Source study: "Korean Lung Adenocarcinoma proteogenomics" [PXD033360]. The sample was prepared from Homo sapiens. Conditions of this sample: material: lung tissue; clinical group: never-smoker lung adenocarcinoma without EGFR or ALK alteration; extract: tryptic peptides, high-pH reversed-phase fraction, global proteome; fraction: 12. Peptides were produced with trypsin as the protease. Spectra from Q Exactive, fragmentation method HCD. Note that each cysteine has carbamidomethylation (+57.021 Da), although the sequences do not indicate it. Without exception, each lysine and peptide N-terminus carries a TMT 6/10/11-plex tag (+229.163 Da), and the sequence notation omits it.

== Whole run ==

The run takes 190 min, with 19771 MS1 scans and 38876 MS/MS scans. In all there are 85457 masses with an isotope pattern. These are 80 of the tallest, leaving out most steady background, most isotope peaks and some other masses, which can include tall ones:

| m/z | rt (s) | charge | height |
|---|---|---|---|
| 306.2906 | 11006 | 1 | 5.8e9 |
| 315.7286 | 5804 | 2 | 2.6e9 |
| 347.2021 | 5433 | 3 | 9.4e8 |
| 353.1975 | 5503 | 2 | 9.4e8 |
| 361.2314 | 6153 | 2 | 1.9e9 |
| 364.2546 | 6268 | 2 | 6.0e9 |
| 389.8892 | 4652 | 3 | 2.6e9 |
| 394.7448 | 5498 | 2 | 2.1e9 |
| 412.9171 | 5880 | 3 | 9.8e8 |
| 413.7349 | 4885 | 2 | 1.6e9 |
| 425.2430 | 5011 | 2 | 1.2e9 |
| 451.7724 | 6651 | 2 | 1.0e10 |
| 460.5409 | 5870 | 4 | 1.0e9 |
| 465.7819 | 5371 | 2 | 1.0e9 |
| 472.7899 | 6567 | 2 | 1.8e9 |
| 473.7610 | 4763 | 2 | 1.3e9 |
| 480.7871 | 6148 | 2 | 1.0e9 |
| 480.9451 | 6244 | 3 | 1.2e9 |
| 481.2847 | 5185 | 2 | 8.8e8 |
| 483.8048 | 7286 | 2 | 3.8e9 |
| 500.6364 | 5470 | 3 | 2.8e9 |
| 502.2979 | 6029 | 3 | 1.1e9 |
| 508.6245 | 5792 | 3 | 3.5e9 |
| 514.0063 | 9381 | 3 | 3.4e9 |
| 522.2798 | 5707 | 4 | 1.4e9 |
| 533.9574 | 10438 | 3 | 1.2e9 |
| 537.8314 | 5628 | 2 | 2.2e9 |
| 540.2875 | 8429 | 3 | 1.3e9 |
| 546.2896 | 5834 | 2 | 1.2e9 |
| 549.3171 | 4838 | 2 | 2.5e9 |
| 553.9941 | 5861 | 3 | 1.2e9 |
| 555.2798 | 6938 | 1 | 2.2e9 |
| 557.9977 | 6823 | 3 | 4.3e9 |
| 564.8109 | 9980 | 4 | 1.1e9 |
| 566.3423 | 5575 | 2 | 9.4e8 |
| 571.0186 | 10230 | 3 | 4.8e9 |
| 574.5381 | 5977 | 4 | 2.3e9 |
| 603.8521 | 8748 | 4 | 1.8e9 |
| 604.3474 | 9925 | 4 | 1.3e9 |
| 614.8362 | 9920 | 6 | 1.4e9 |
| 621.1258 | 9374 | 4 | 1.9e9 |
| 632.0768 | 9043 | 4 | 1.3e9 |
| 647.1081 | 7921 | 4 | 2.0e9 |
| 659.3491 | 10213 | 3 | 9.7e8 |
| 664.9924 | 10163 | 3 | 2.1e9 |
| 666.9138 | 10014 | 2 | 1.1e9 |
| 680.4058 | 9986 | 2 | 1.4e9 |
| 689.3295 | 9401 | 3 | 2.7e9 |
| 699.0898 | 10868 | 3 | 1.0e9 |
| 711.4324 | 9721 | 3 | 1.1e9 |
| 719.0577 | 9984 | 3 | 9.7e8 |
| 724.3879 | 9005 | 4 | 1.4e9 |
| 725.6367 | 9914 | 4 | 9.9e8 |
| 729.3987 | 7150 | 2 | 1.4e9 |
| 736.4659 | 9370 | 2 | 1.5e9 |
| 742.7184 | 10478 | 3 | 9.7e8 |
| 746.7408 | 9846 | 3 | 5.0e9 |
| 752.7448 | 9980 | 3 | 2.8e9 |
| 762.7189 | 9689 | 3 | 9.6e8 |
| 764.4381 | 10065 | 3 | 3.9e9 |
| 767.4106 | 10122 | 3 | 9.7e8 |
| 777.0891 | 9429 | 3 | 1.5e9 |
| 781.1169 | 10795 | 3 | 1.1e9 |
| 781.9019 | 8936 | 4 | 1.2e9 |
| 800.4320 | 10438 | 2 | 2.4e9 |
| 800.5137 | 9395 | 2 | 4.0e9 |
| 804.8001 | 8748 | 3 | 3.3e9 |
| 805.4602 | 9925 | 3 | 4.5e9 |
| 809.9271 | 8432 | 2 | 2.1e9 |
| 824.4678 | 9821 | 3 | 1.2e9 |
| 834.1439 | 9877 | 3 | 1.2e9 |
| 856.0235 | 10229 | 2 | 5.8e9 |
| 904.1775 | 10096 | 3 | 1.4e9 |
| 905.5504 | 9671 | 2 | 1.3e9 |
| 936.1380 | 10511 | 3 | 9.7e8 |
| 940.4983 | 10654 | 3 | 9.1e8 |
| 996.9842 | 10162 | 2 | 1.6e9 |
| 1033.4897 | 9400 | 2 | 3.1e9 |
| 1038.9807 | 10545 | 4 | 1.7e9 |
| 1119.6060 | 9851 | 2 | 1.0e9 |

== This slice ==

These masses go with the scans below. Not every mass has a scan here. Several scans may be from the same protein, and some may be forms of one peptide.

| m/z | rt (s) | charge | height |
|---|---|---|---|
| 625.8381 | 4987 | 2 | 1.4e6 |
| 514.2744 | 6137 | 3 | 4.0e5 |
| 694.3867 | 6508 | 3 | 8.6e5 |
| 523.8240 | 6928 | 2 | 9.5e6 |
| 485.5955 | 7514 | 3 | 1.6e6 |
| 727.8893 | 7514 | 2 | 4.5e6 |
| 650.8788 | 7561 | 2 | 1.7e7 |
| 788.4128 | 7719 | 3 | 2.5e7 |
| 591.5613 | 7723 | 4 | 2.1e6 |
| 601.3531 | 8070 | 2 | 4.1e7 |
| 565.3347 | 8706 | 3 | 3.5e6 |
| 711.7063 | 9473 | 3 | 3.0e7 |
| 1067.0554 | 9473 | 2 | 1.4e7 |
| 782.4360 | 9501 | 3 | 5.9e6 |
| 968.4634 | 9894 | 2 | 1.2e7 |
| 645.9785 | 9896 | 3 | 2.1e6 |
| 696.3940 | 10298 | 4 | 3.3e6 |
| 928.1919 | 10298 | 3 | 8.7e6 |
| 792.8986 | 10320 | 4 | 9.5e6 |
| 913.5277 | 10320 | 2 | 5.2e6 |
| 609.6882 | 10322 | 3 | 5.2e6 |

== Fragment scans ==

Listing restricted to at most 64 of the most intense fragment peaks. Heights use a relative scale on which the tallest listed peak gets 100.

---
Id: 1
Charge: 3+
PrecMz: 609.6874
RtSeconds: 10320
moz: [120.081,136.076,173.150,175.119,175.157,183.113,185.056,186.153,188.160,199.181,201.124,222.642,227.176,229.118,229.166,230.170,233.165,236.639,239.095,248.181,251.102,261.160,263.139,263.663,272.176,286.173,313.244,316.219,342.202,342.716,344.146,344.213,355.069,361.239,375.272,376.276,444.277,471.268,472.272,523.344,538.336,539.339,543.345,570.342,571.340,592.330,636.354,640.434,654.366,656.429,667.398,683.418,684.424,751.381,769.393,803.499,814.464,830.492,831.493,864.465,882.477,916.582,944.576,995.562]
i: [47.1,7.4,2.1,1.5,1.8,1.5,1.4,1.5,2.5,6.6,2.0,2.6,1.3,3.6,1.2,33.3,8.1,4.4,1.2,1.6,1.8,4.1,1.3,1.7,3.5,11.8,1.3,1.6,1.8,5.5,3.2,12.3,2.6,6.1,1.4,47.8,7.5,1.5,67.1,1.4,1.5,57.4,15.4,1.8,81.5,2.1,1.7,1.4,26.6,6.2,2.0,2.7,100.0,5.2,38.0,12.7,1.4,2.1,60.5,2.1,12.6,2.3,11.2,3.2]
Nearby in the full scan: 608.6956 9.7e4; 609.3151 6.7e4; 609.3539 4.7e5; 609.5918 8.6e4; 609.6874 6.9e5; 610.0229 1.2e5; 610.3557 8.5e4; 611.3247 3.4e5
Labelled peaks: y1 +K 376.276; y2 +Y 539.339; y3 +D 654.366; y4 +D 769.393; y5 +L 882.477; y6 +L 995.562; b1 +N 344.213; b2 +Q 472.272; b3 +V 571.340; b4 +L 684.424; b5 +F 831.493; b6 +L 944.576; y3-18 636.354; y4-18 751.381; y5-18 864.465; b4-17 667.398; b5-17 814.464; a1 316.219; a2 444.277; a3 543.345; a4 656.429; a5 803.499; a6 916.582; int(LL-28) 199.181; int(LD-28) 201.124; int(LL) 227.176; int(LD) 229.118; int(LF-28) 233.165; int(LF) 261.160; int(LLD) 342.202; int(LDD) 344.146; imm(F) 120.081; imm(Y) 136.076; whole tag 230.170
Putative IDs:
1. NQVLFLLDDYK via the M+1 peak (high)

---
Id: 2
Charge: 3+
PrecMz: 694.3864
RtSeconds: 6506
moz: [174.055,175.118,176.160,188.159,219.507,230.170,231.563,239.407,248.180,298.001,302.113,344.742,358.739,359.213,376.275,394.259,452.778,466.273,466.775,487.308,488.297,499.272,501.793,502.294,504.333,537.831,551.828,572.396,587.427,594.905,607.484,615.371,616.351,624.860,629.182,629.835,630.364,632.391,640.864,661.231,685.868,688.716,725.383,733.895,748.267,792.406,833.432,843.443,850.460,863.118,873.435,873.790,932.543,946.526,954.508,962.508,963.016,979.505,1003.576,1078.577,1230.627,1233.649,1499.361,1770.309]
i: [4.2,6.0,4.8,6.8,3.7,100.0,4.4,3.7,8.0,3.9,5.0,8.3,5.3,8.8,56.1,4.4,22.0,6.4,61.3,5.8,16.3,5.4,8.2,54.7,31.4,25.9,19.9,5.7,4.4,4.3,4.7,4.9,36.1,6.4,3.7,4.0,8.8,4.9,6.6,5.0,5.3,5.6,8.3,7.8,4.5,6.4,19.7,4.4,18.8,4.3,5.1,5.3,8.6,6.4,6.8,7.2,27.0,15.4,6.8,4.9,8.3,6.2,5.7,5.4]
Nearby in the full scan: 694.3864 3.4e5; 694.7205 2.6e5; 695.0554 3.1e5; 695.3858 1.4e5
Labelled peaks: y1 +K 376.275; y2 +Q 504.333; y3 +Q 632.391; y4 +W[+31.9898] 850.460; y5 +E 979.505; y6 +V 1078.577; b1 +K 587.427; b2^2 +E 358.739; b4 +SE 932.543; b4^2 466.775; b5 +A 1003.576; b5^2 502.294; b6^2 +V 551.828; b7^2 +E 616.351; b8^2 +W[+31.9898] 725.383; y2-17 487.308; y3-17 615.371; y4-17 833.432; precursor-17^3 688.716; whole tag 230.170
Putative IDs:
1. KESEAVEW[+31.9898]QQK (fairly high)

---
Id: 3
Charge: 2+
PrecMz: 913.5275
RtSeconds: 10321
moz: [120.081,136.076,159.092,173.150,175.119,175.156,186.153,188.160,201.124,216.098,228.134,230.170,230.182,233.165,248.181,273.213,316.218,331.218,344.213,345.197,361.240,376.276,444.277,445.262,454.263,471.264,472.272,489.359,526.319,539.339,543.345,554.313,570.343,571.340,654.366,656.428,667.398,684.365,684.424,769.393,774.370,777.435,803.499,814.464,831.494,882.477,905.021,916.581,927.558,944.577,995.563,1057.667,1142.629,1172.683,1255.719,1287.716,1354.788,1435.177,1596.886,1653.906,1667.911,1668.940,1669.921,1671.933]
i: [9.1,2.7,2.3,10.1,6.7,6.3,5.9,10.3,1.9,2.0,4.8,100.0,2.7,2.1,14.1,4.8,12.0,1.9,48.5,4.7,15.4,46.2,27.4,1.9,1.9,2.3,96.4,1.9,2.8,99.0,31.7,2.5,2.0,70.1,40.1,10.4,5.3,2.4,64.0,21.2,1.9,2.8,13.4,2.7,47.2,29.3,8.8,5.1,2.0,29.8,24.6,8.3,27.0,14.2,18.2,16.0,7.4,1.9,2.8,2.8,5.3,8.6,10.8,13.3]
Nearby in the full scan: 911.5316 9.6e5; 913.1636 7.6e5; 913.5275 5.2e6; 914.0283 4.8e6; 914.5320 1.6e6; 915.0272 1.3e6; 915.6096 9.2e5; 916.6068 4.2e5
Labelled peaks: y1 +K 376.276; y2 +Y 539.339; y3 +D 654.366; y4 +D 769.393; y5 +L 882.477; y6 +L 995.563; y7 +F 1142.629; y8 +L 1255.719; y9 +V 1354.788; b1 +N 344.213; b2 +Q 472.272; b3 +V 571.340; b4 +L 684.424; b5 +F 831.494; b6 +L 944.577; b7 +L 1057.667; b8 +D 1172.683; b9 +D 1287.716; b2-18 454.263; b3-17 554.313; b4-17 667.398; b5-17 814.464; b6-17 927.558; a1 316.218; a2 444.277; a3 543.345; a4 656.428; a5 803.499; a6 916.581; precursor-17^2 905.021; int(QV) 228.134; imm(F) 120.081; imm(Y) 136.076; whole tag 230.170
Putative IDs:
1. NQVLFLLDDYK (high)

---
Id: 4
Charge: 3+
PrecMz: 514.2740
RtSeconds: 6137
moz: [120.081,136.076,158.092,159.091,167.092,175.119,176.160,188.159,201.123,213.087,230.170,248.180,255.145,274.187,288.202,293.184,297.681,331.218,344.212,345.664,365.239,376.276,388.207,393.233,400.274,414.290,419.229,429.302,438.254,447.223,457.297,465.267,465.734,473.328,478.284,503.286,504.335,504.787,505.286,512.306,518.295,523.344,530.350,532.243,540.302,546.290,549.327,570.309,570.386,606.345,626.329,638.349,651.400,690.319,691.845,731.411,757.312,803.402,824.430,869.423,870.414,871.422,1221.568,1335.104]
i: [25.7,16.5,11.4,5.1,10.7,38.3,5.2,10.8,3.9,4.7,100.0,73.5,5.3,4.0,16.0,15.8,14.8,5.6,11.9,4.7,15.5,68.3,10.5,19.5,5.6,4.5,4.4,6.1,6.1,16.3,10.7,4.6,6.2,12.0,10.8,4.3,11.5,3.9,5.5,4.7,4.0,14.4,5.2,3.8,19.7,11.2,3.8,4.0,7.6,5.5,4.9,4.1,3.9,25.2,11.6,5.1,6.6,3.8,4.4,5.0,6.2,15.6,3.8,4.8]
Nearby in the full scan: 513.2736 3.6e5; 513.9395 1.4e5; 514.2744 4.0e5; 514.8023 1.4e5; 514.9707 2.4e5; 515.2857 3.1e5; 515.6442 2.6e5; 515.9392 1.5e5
Labelled peaks: -
Putative IDs: no confident match

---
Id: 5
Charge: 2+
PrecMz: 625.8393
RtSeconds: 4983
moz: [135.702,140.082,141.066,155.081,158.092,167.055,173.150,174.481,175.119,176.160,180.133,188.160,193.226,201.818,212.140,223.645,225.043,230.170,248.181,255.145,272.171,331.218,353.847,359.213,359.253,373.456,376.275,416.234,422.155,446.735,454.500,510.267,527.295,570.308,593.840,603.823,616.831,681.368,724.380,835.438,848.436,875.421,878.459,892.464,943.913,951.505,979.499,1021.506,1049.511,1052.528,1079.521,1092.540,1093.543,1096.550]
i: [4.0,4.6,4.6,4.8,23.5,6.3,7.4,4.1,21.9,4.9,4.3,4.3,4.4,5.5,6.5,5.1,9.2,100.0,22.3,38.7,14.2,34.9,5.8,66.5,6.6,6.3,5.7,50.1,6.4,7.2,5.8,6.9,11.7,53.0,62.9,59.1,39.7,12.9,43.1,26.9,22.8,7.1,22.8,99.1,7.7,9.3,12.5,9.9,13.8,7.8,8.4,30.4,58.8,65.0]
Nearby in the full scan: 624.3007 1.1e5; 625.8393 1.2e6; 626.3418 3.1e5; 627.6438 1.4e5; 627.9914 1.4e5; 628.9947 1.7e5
Labelled peaks: y1 +R 175.119; y2 +P 272.171; y5 +PGT 527.295; y7 +PG 681.368; y9 +PG 835.438; y10 +G 892.464; y10^2 446.735; b1 +E 359.213; b2 +G 416.234; b4 +PG 570.308; b6 +PG 724.380; b8 +PG 878.459; b9 +T 979.499; y1-17 158.092; y2-17 255.145; y5-17 510.267; a1 331.218; a9 951.505; precursor-18^2 616.831; int(GP) 155.081; whole tag 230.170
Putative IDs:
1. EGPGPGPGTPR (high)

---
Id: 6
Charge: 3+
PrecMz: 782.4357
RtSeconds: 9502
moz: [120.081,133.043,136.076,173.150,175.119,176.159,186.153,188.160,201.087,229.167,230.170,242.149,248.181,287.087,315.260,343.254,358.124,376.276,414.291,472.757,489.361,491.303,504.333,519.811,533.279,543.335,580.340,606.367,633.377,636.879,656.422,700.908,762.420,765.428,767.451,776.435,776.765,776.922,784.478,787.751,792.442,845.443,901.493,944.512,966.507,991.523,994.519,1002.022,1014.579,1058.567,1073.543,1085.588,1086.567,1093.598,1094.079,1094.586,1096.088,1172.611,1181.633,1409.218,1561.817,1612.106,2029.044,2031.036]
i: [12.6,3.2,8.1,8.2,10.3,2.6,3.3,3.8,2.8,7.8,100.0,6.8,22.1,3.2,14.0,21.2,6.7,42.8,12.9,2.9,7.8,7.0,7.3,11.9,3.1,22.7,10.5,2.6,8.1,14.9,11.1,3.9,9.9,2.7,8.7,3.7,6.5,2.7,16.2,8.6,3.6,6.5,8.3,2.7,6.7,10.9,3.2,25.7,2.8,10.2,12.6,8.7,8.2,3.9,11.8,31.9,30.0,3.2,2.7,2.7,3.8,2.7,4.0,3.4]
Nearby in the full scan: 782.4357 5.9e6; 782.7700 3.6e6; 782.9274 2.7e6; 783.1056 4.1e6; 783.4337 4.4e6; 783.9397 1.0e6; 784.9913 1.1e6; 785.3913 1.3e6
Labelled peaks: y1 +K 376.276; y2 +Q 504.333; y3 +E 633.377; y4 +E 762.420; y9^2 636.879; y11 +CE 1561.817; y12^2 +Q 845.443; y14^2 +EL 966.507; y15^2 +A 1002.022; b1 +L 343.254; b2 +A 414.291; b3 +E 543.335; b4 +L 656.422; b5 +Q 784.478; b6 +C 944.512; b7 +E 1073.543; b8 +V 1172.611; b12^2 792.442; y5-17 901.493; y6-17 1014.579; b5-17 767.451; a1 315.260; precursor-18^3 776.435; precursor-17^3 776.765; int(AE) 201.087; int(LQ) 242.149; imm(C(cam)) 133.043; whole tag 230.170
Putative IDs:
1. LAELQCEVAALREEQK (high)

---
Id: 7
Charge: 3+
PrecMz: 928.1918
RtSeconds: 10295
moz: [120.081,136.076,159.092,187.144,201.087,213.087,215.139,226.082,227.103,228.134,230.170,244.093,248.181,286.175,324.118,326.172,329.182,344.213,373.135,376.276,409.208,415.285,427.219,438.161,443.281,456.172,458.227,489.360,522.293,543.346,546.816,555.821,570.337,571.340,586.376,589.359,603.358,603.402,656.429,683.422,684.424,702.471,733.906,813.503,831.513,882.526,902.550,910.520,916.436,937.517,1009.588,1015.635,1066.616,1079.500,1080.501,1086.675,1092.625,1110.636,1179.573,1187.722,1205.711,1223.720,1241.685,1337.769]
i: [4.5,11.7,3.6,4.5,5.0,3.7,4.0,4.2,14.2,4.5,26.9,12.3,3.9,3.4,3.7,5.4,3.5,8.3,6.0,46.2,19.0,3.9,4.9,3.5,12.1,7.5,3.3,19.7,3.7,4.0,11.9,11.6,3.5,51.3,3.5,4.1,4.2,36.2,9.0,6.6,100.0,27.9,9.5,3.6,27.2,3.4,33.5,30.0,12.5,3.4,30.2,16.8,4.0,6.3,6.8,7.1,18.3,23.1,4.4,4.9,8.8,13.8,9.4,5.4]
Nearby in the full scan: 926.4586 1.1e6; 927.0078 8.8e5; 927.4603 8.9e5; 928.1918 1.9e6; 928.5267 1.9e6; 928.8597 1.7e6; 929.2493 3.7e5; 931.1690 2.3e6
Labelled peaks: y1 +K 376.276; y2 +L 489.360; y3 +N 603.402; y4 +V 702.471; y5 +E 831.513; y6 +A 902.550; y7 +L 1015.635; y8 +A 1086.675; y9 +T 1187.722; b1 +N 344.213; b2 +V 443.281; b3 +Q 571.340; b4 +L 684.424; b6 +PE 910.520; b7 +V 1009.588; b8 +T 1110.636; b9 +I 1223.720; b10 +N 1337.769; y3-17 586.376; y5-18 813.503; b8-18 1092.625; b9-18 1205.711; a2 415.285; a3 543.346; a4 656.429; a6 882.526; int(TI-28) 187.144; int(AE) 201.087; int(TI) 215.139; int(NE-18) 226.082; int(PE) 227.103; int(VQ) 228.134; int(NE) 244.093; int(TAL) 286.175; int(PEV) 326.172; int(TIN) 329.182; int(NEE) 373.135; int(PEVT) 427.219; int(TINE) 458.227; whole tag 230.170
Putative IDs:
1. NVQLPEVTINEETALAEVNLK (high)

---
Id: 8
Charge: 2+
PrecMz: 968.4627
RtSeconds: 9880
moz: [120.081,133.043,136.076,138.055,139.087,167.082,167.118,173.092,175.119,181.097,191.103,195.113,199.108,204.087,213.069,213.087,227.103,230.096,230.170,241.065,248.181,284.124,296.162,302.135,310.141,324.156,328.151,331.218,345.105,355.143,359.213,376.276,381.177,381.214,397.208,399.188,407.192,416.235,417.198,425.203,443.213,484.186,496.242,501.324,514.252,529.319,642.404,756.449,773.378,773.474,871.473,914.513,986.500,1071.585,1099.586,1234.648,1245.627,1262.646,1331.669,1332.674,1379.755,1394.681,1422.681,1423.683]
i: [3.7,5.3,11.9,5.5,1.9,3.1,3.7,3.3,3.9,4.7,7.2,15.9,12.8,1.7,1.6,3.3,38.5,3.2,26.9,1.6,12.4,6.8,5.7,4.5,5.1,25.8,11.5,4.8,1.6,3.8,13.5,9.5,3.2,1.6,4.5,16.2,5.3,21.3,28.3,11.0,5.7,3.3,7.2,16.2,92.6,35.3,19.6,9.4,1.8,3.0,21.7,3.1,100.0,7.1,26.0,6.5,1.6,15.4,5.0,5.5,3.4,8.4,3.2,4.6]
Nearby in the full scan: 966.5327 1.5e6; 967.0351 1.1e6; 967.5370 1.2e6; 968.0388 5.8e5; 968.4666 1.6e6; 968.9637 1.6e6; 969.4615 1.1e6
Labelled peaks: y2 +TA 191.103; y4 +PE 417.198; y5 +P 514.252; b1 +E 359.213; b2 +G 416.235; b3 +I 529.319; b4 +L 642.404; b5 +N 756.449; b6 +D 871.473; b7 +D 986.500; b8 +I 1099.586; b9 +Y 1262.646; b10 +C 1422.681; y2-18 173.092; y3-18 302.135; y4-18 399.188; y5-18 496.242; b9-17 1245.627; a1 331.218; a3 501.324; a8 1071.585; a9 1234.648; a10 1394.681; int(PP-28) 167.118; int(PP) 195.113; int(PE-28) 199.108; int(PE) 227.103; int(PET-18) 310.141; int(PPE) 324.156; int(PET) 328.151; int(NDD) 345.105; int(CPP) 355.143; int(PPET) 425.203; int(CPPE) 484.186; imm(C(cam)) 133.043; imm(Y) 136.076; whole tag 230.170; b10 13C 1423.683
Putative IDs:
1. EGILNDDIYCPPETA (high)

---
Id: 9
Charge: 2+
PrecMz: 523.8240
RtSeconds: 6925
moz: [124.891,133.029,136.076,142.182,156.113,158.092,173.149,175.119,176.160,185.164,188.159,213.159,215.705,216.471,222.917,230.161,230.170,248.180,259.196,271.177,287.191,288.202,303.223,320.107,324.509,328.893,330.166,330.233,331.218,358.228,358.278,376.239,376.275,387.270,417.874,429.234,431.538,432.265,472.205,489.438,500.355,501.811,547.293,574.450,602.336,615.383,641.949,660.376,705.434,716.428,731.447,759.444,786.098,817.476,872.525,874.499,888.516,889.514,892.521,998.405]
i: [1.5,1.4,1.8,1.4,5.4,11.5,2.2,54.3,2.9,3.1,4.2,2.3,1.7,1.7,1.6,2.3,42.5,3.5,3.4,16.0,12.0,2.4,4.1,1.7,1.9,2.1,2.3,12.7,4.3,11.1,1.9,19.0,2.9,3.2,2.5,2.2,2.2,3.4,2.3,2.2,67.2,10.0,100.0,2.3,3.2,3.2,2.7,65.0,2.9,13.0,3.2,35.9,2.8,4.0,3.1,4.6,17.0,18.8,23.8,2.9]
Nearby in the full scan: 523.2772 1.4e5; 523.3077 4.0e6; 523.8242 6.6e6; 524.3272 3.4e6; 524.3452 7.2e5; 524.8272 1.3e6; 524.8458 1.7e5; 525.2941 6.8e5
Labelled peaks: y1 +R 175.119; y2 +I 288.202; y3 +V 387.270; y4 +I 500.355; y5 +D 615.383; y6 +T 716.428; b1 +T 331.218; b2 +T 432.265; b3 +D 547.293; b4 +I 660.376; b5 +V 759.444; b6 +I 872.525; y1-17 158.092; y2-17 271.177; a1 303.223; a5 731.447; int(IV-28) 185.164; int(IV) 213.159; int(TDI) 330.166; int(TDIV) 429.234; whole tag 230.170
Putative IDs:
1. TTDIVIR (high)

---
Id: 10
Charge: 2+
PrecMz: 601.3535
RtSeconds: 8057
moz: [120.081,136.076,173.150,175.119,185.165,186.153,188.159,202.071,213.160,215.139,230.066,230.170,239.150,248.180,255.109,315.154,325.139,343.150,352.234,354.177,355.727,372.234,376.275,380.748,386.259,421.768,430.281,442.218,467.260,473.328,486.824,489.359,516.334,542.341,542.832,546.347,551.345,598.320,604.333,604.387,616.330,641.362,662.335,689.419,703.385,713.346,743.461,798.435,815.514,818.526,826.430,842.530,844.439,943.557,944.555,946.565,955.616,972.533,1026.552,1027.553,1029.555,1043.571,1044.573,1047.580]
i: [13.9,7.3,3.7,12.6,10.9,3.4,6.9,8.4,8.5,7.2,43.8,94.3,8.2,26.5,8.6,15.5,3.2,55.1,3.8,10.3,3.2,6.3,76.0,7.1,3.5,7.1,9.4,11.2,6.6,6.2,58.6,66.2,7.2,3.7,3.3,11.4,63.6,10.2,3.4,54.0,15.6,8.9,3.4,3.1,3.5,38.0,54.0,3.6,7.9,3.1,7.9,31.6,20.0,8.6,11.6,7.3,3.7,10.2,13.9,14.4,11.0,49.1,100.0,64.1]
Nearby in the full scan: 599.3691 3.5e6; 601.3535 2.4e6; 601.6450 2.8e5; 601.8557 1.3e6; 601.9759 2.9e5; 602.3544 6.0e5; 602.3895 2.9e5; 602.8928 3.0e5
Labelled peaks: -
Putative IDs: none found

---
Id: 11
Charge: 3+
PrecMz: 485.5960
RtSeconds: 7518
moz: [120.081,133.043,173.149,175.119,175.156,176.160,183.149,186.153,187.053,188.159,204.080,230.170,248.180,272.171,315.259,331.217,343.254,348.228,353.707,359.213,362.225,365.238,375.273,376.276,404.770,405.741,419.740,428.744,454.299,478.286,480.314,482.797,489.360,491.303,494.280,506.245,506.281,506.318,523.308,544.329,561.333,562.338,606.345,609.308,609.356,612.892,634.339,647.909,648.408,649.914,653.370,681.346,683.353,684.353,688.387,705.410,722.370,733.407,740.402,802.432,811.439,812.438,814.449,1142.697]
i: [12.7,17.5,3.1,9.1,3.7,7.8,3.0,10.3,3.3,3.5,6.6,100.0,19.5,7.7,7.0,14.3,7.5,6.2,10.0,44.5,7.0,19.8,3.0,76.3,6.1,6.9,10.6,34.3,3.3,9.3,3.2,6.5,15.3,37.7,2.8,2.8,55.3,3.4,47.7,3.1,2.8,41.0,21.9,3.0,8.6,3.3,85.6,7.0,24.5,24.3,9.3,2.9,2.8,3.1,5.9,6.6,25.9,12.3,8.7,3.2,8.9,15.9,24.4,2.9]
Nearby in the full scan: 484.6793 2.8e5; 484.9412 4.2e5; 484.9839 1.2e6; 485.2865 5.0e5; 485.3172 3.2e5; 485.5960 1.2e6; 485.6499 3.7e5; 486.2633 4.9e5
Labelled peaks: y1 +K 376.276; y2 +D 491.303; y3 +A 562.338; y4 +C 722.370; b1 +E 359.213; b2 +F 506.281; b3 +Q 634.339; b4 +V 733.407; y3-18 544.329; a1 331.217; a2 478.286; a3 606.345; a4 705.410; imm(F) 120.081; imm(C(cam)) 133.043; whole tag 230.170
Putative IDs:
1. EFQVCADK (high)

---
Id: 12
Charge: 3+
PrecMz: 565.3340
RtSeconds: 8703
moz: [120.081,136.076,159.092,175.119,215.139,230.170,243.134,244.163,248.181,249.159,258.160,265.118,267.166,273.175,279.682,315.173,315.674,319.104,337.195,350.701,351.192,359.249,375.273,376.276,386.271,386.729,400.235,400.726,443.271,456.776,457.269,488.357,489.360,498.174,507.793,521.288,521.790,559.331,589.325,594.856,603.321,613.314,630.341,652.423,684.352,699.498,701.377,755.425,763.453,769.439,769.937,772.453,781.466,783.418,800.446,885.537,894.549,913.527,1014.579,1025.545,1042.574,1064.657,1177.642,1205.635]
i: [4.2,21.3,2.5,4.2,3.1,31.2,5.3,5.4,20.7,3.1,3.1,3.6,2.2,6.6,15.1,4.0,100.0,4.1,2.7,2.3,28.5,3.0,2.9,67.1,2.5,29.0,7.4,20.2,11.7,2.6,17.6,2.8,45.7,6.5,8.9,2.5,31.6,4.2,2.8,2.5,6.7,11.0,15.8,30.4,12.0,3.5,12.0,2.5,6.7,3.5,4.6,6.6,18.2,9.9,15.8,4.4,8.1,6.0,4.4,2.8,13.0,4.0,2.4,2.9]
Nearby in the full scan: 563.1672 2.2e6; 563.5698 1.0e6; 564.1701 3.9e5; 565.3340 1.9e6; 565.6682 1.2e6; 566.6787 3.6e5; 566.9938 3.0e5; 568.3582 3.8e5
Labelled peaks: y1 +K 376.276; y2 +L 489.360; y3 +Y 652.423; y4 +E 781.466; y5 +L 894.549; y7 +AV 1064.657; b1 +R 386.271; b2^2 +E 258.160; b3 +D 630.341; b3^2 315.674; b4 +A 701.377; b4^2 351.192; b5 +V 800.446; b5^2 400.726; b6 +L 913.527; b6^2 457.269; b7 +E 1042.574; b7^2 521.790; b8 +Y 1205.635; b8^2 603.321; y1-17 359.249; y4-18 763.453; b3-17 613.314; b4-17 684.352; b5-17 783.418; b7-17 1025.545; a5 772.453; a6 885.537; a7 1014.579; a8 1177.642; precursor-18^3 559.331; int(LE-28) 215.139; int(LE) 243.134; imm(Y) 136.076; whole tag 230.170
Putative IDs:
1. REDAVLEYLK (high)

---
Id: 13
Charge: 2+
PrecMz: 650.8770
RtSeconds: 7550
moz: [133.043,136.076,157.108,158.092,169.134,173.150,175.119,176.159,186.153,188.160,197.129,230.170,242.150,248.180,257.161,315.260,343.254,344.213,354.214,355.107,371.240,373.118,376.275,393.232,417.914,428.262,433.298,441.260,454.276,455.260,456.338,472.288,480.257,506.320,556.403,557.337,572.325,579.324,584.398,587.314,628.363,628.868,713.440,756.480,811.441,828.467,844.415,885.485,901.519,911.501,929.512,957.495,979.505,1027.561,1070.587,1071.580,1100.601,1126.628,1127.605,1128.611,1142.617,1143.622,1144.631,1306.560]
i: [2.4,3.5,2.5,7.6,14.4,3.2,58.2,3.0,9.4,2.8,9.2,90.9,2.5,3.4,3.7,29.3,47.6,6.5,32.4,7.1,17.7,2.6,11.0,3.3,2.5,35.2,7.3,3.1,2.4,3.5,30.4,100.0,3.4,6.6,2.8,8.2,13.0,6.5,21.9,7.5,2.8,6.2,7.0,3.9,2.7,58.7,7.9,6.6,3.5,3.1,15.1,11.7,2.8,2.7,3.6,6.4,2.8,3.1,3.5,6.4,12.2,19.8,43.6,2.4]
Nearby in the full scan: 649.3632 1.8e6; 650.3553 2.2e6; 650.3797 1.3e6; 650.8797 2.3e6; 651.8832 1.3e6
Labelled peaks: y1 +R 175.119; y3 +PV 371.240; y4 +T 472.288; y5 +D 587.314; y7 +QE 844.415; y8 +L 957.495; b1 +L 343.254; b2 +L 456.338; b3 +Q 584.398; b4 +E 713.440; b5 +D 828.467; b6 +T 929.512; y1-18 157.108; y1-17 158.092; y2-17 257.161; y3-17 354.214; y4-18 454.276; y4-17 455.260; b5-17 811.441; b6-18 911.501; a1 315.260; a3 556.403; a6 901.519; int(PV-28) 169.134; int(PV) 197.129; int(LQ) 242.150; whole tag 230.170
Putative IDs:
1. LLQEDTPVR via the M+1 peak (fairly high)

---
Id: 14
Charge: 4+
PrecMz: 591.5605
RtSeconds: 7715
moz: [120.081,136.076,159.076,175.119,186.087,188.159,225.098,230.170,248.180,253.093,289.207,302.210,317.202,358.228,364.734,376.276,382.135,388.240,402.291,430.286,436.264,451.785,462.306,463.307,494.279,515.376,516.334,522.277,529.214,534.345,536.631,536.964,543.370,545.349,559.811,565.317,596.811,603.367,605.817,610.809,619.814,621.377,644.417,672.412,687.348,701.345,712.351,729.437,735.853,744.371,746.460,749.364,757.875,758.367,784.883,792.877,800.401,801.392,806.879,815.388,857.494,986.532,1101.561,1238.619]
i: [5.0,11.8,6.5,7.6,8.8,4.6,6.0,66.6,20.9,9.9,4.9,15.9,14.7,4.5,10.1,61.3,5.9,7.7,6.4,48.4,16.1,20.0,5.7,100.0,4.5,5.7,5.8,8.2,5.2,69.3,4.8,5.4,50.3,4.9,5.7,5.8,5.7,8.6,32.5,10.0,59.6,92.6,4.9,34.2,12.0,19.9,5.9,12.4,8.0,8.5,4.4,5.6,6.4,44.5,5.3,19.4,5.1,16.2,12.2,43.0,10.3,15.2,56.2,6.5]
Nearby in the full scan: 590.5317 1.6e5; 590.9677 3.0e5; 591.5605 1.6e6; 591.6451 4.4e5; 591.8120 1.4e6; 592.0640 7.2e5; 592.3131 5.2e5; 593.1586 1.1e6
Labelled peaks: y1 +K 376.276; y2 +S 463.307; y3 +A 534.345; y4 +S 621.377; b1 +S 317.202; b2 +L 430.286; b3 +L 543.370; b4 +E 672.412; b5 +G 729.437; b6 +Q 857.494; b7 +E 986.532; b8 +D 1101.561; b9 +H 1238.619; b9^2 619.814; b10^2 +Y 701.345; b11^2 +N 758.367; b12^2 +N 815.388; y3-18 516.334; y4-18 603.367; b9-18^2 610.809; b11-18^2 749.364; b12-17^2 806.879; a1 289.207; a2 402.291; a3 515.376; a4 644.417; int(SA) 159.076; int(GQ) 186.087; int(DH-28) 225.098; int(DH) 253.093; int(EDH) 382.135; int(HYNN) 529.214; imm(Y) 136.076; whole tag 230.170
Putative IDs:
1. SLLEGQEDHYNNLSASK (high)

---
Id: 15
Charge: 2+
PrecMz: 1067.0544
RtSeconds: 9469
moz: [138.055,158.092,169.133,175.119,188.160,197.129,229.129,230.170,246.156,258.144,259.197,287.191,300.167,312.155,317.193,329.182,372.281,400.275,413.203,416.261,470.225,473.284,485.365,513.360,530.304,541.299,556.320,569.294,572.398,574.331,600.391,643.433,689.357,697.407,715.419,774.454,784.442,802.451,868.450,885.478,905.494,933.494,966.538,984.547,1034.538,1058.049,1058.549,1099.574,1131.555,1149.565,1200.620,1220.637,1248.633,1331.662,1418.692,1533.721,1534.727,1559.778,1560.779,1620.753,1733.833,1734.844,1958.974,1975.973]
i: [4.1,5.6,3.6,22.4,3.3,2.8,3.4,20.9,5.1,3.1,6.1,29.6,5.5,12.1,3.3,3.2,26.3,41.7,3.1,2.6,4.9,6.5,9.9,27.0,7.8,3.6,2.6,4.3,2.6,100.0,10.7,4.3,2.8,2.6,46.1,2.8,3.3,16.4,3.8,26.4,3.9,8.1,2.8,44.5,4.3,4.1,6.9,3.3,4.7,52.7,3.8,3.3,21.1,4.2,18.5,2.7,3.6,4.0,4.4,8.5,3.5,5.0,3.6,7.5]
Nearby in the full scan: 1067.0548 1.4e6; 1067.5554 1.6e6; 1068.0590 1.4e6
Labelled peaks: y1 +R 175.119; y2 +A 246.156; y3 +A 317.193; y4 +V 416.261; y5 +G 473.284; y6 +T 574.331; y7 +D 689.357; y9 +PV 885.478; y10 +V 984.547; y11 +D 1099.574; y12 +T 1200.620; y13 +M 1331.662; y14 +S 1418.692; y15 +D 1533.721; y16 +S 1620.753; y17 +L 1733.833; b1 +G 287.191; b2 +L 400.275; b3 +L 513.360; b4 +S 600.391; b5 +D 715.419; b6 +S 802.451; b7 +M 933.494; b8 +T 1034.538; b9 +D 1149.565; b10 +V 1248.633; b13 +PVD 1559.778; y1-17 158.092; y2-17 229.129; y3-17 300.167; y6-18 556.320; y9-17 868.450; y10-18 966.538; b5-18 697.407; b6-18 784.442; b9-18 1131.555; a1 259.197; a2 372.281; a3 485.365; a4 572.398; a6 774.454; a7 905.494; a10 1220.637; precursor-18^2 1058.049; precursor-17^2 1058.549; int(VP-28) 169.133; int(VP) 197.129; int(TGV) 258.144; int(DVP) 312.155; int(TGVA) 329.182; int(TDVP) 413.203; int(PVDTG) 470.225; int(PVDTGV) 569.294; whole tag 230.170; y15 13C 1534.727; b13 13C 1560.779; y17 13C 1734.844
Putative IDs:
1. GLLSDSMTDVPVDTGVAAR (high)

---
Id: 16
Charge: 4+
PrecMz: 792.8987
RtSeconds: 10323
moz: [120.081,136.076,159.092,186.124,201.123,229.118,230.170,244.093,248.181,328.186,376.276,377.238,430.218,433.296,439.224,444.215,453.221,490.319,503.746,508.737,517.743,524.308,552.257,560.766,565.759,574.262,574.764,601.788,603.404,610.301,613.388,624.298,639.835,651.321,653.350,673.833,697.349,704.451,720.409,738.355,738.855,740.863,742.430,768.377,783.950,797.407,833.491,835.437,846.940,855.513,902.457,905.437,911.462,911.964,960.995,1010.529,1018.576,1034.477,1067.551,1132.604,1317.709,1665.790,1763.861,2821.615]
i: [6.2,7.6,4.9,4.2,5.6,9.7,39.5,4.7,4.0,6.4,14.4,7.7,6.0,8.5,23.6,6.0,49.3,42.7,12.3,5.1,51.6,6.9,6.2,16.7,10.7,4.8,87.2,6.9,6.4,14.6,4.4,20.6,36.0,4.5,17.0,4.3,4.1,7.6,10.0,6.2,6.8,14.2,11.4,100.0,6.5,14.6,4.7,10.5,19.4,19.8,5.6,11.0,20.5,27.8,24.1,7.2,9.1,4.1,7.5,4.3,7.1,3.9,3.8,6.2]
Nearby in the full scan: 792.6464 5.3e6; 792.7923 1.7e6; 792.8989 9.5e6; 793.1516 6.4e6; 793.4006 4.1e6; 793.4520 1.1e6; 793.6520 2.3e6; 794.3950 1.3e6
Labelled peaks: y1 +K 376.276; y2 +N 490.319; y4 +TE 720.409; y5 +D 835.437; y8^2 +WTR 639.835; y9^2 +D 697.349; y10^2 +S 740.863; y11^2 +L 797.407; y12^2 +V 846.940; y13^2 +E 911.462; y14^2 +V 960.995; y15^2 +V 1010.529; y16^2 +N 1067.551; b1 +F 377.238; b2 +F 524.308; b3 +E 653.350; b4 +D 768.377; b5 +H 905.437; b5^2 453.221; b6 +E 1034.477; b6^2 517.743; b7^2 +N 574.764; b8^2 +V 624.298; b9^2 +V 673.833; b10^2 +E 738.355; y13-18^2 902.457; b5-18^2 444.215; b6-18^2 508.737; b7-18^2 565.759; int(LS) 201.123; int(VE) 229.118; int(EN) 244.093; int(VVE) 328.186; imm(F) 120.081; imm(W) 159.092; whole tag 230.170; b10^2 13C 738.855; y13^2 13C 911.964
Putative IDs:
1. FFEDHENVVEVLSDWTRDTENK via the M+1 peak (high)

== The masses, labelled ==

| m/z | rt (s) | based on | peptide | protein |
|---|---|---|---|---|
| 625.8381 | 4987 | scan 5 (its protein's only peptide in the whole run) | EGPGPGPGTPR | KMT2B (rests on one peptide) |
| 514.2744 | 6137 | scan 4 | unlabelled | - |
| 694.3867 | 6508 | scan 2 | KESEAVEW[+31.9898]QQK | MSN |
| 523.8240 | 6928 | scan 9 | TTDIVIR | UBE2O |
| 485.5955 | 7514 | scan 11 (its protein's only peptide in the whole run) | EFQVCADK | ARMCX3 (rests on one peptide) |
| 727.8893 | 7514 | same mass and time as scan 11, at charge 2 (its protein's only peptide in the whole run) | EFQVCADK | ARMCX3 (rests on one peptide) |
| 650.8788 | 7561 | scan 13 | LLQEDTPVR via the M+1 peak | - |
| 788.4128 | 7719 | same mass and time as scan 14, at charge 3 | SLLEGQEDHYNNLSASK | KRT19 (or a close relative) |
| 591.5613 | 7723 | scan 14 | SLLEGQEDHYNNLSASK | KRT19 (or a close relative) |
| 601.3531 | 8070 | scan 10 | unlabelled | - |
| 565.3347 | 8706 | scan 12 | REDAVLEYLK | MSN |
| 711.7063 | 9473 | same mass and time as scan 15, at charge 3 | GLLSDSMTDVPVDTGVAAR | TPD52L2 |
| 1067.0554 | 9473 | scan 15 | GLLSDSMTDVPVDTGVAAR | TPD52L2 |
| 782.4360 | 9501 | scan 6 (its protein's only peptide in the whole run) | LAELQCEVAALREEQK | RASAL3 (rests on one peptide) |
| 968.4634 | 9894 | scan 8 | EGILNDDIYCPPETA | MSN |
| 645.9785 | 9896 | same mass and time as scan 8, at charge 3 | EGILNDDIYCPPETA | MSN |
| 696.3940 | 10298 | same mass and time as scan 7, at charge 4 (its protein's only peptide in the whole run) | NVQLPEVTINEETALAEVNLK | EXOSC8 (rests on one peptide) |
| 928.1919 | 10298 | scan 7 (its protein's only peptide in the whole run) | NVQLPEVTINEETALAEVNLK | EXOSC8 (rests on one peptide) |
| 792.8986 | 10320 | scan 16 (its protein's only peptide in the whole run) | FFEDHENVVEVLSDWTRDTENK via the M+1 peak | APBB1IP (rests on one peptide) |
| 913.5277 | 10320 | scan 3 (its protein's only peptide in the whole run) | NQVLFLLDDYK | NAIP (rests on one peptide) |
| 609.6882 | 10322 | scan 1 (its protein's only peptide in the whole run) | NQVLFLLDDYK via the M+1 peak | NAIP (rests on one peptide) |

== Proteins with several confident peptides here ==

- Scans 2, 8 and 12: 3 peptides of Moesin (MSN, P26038). These scans cover residues 108-122, 184-193 and 438-448 of its 577 residues.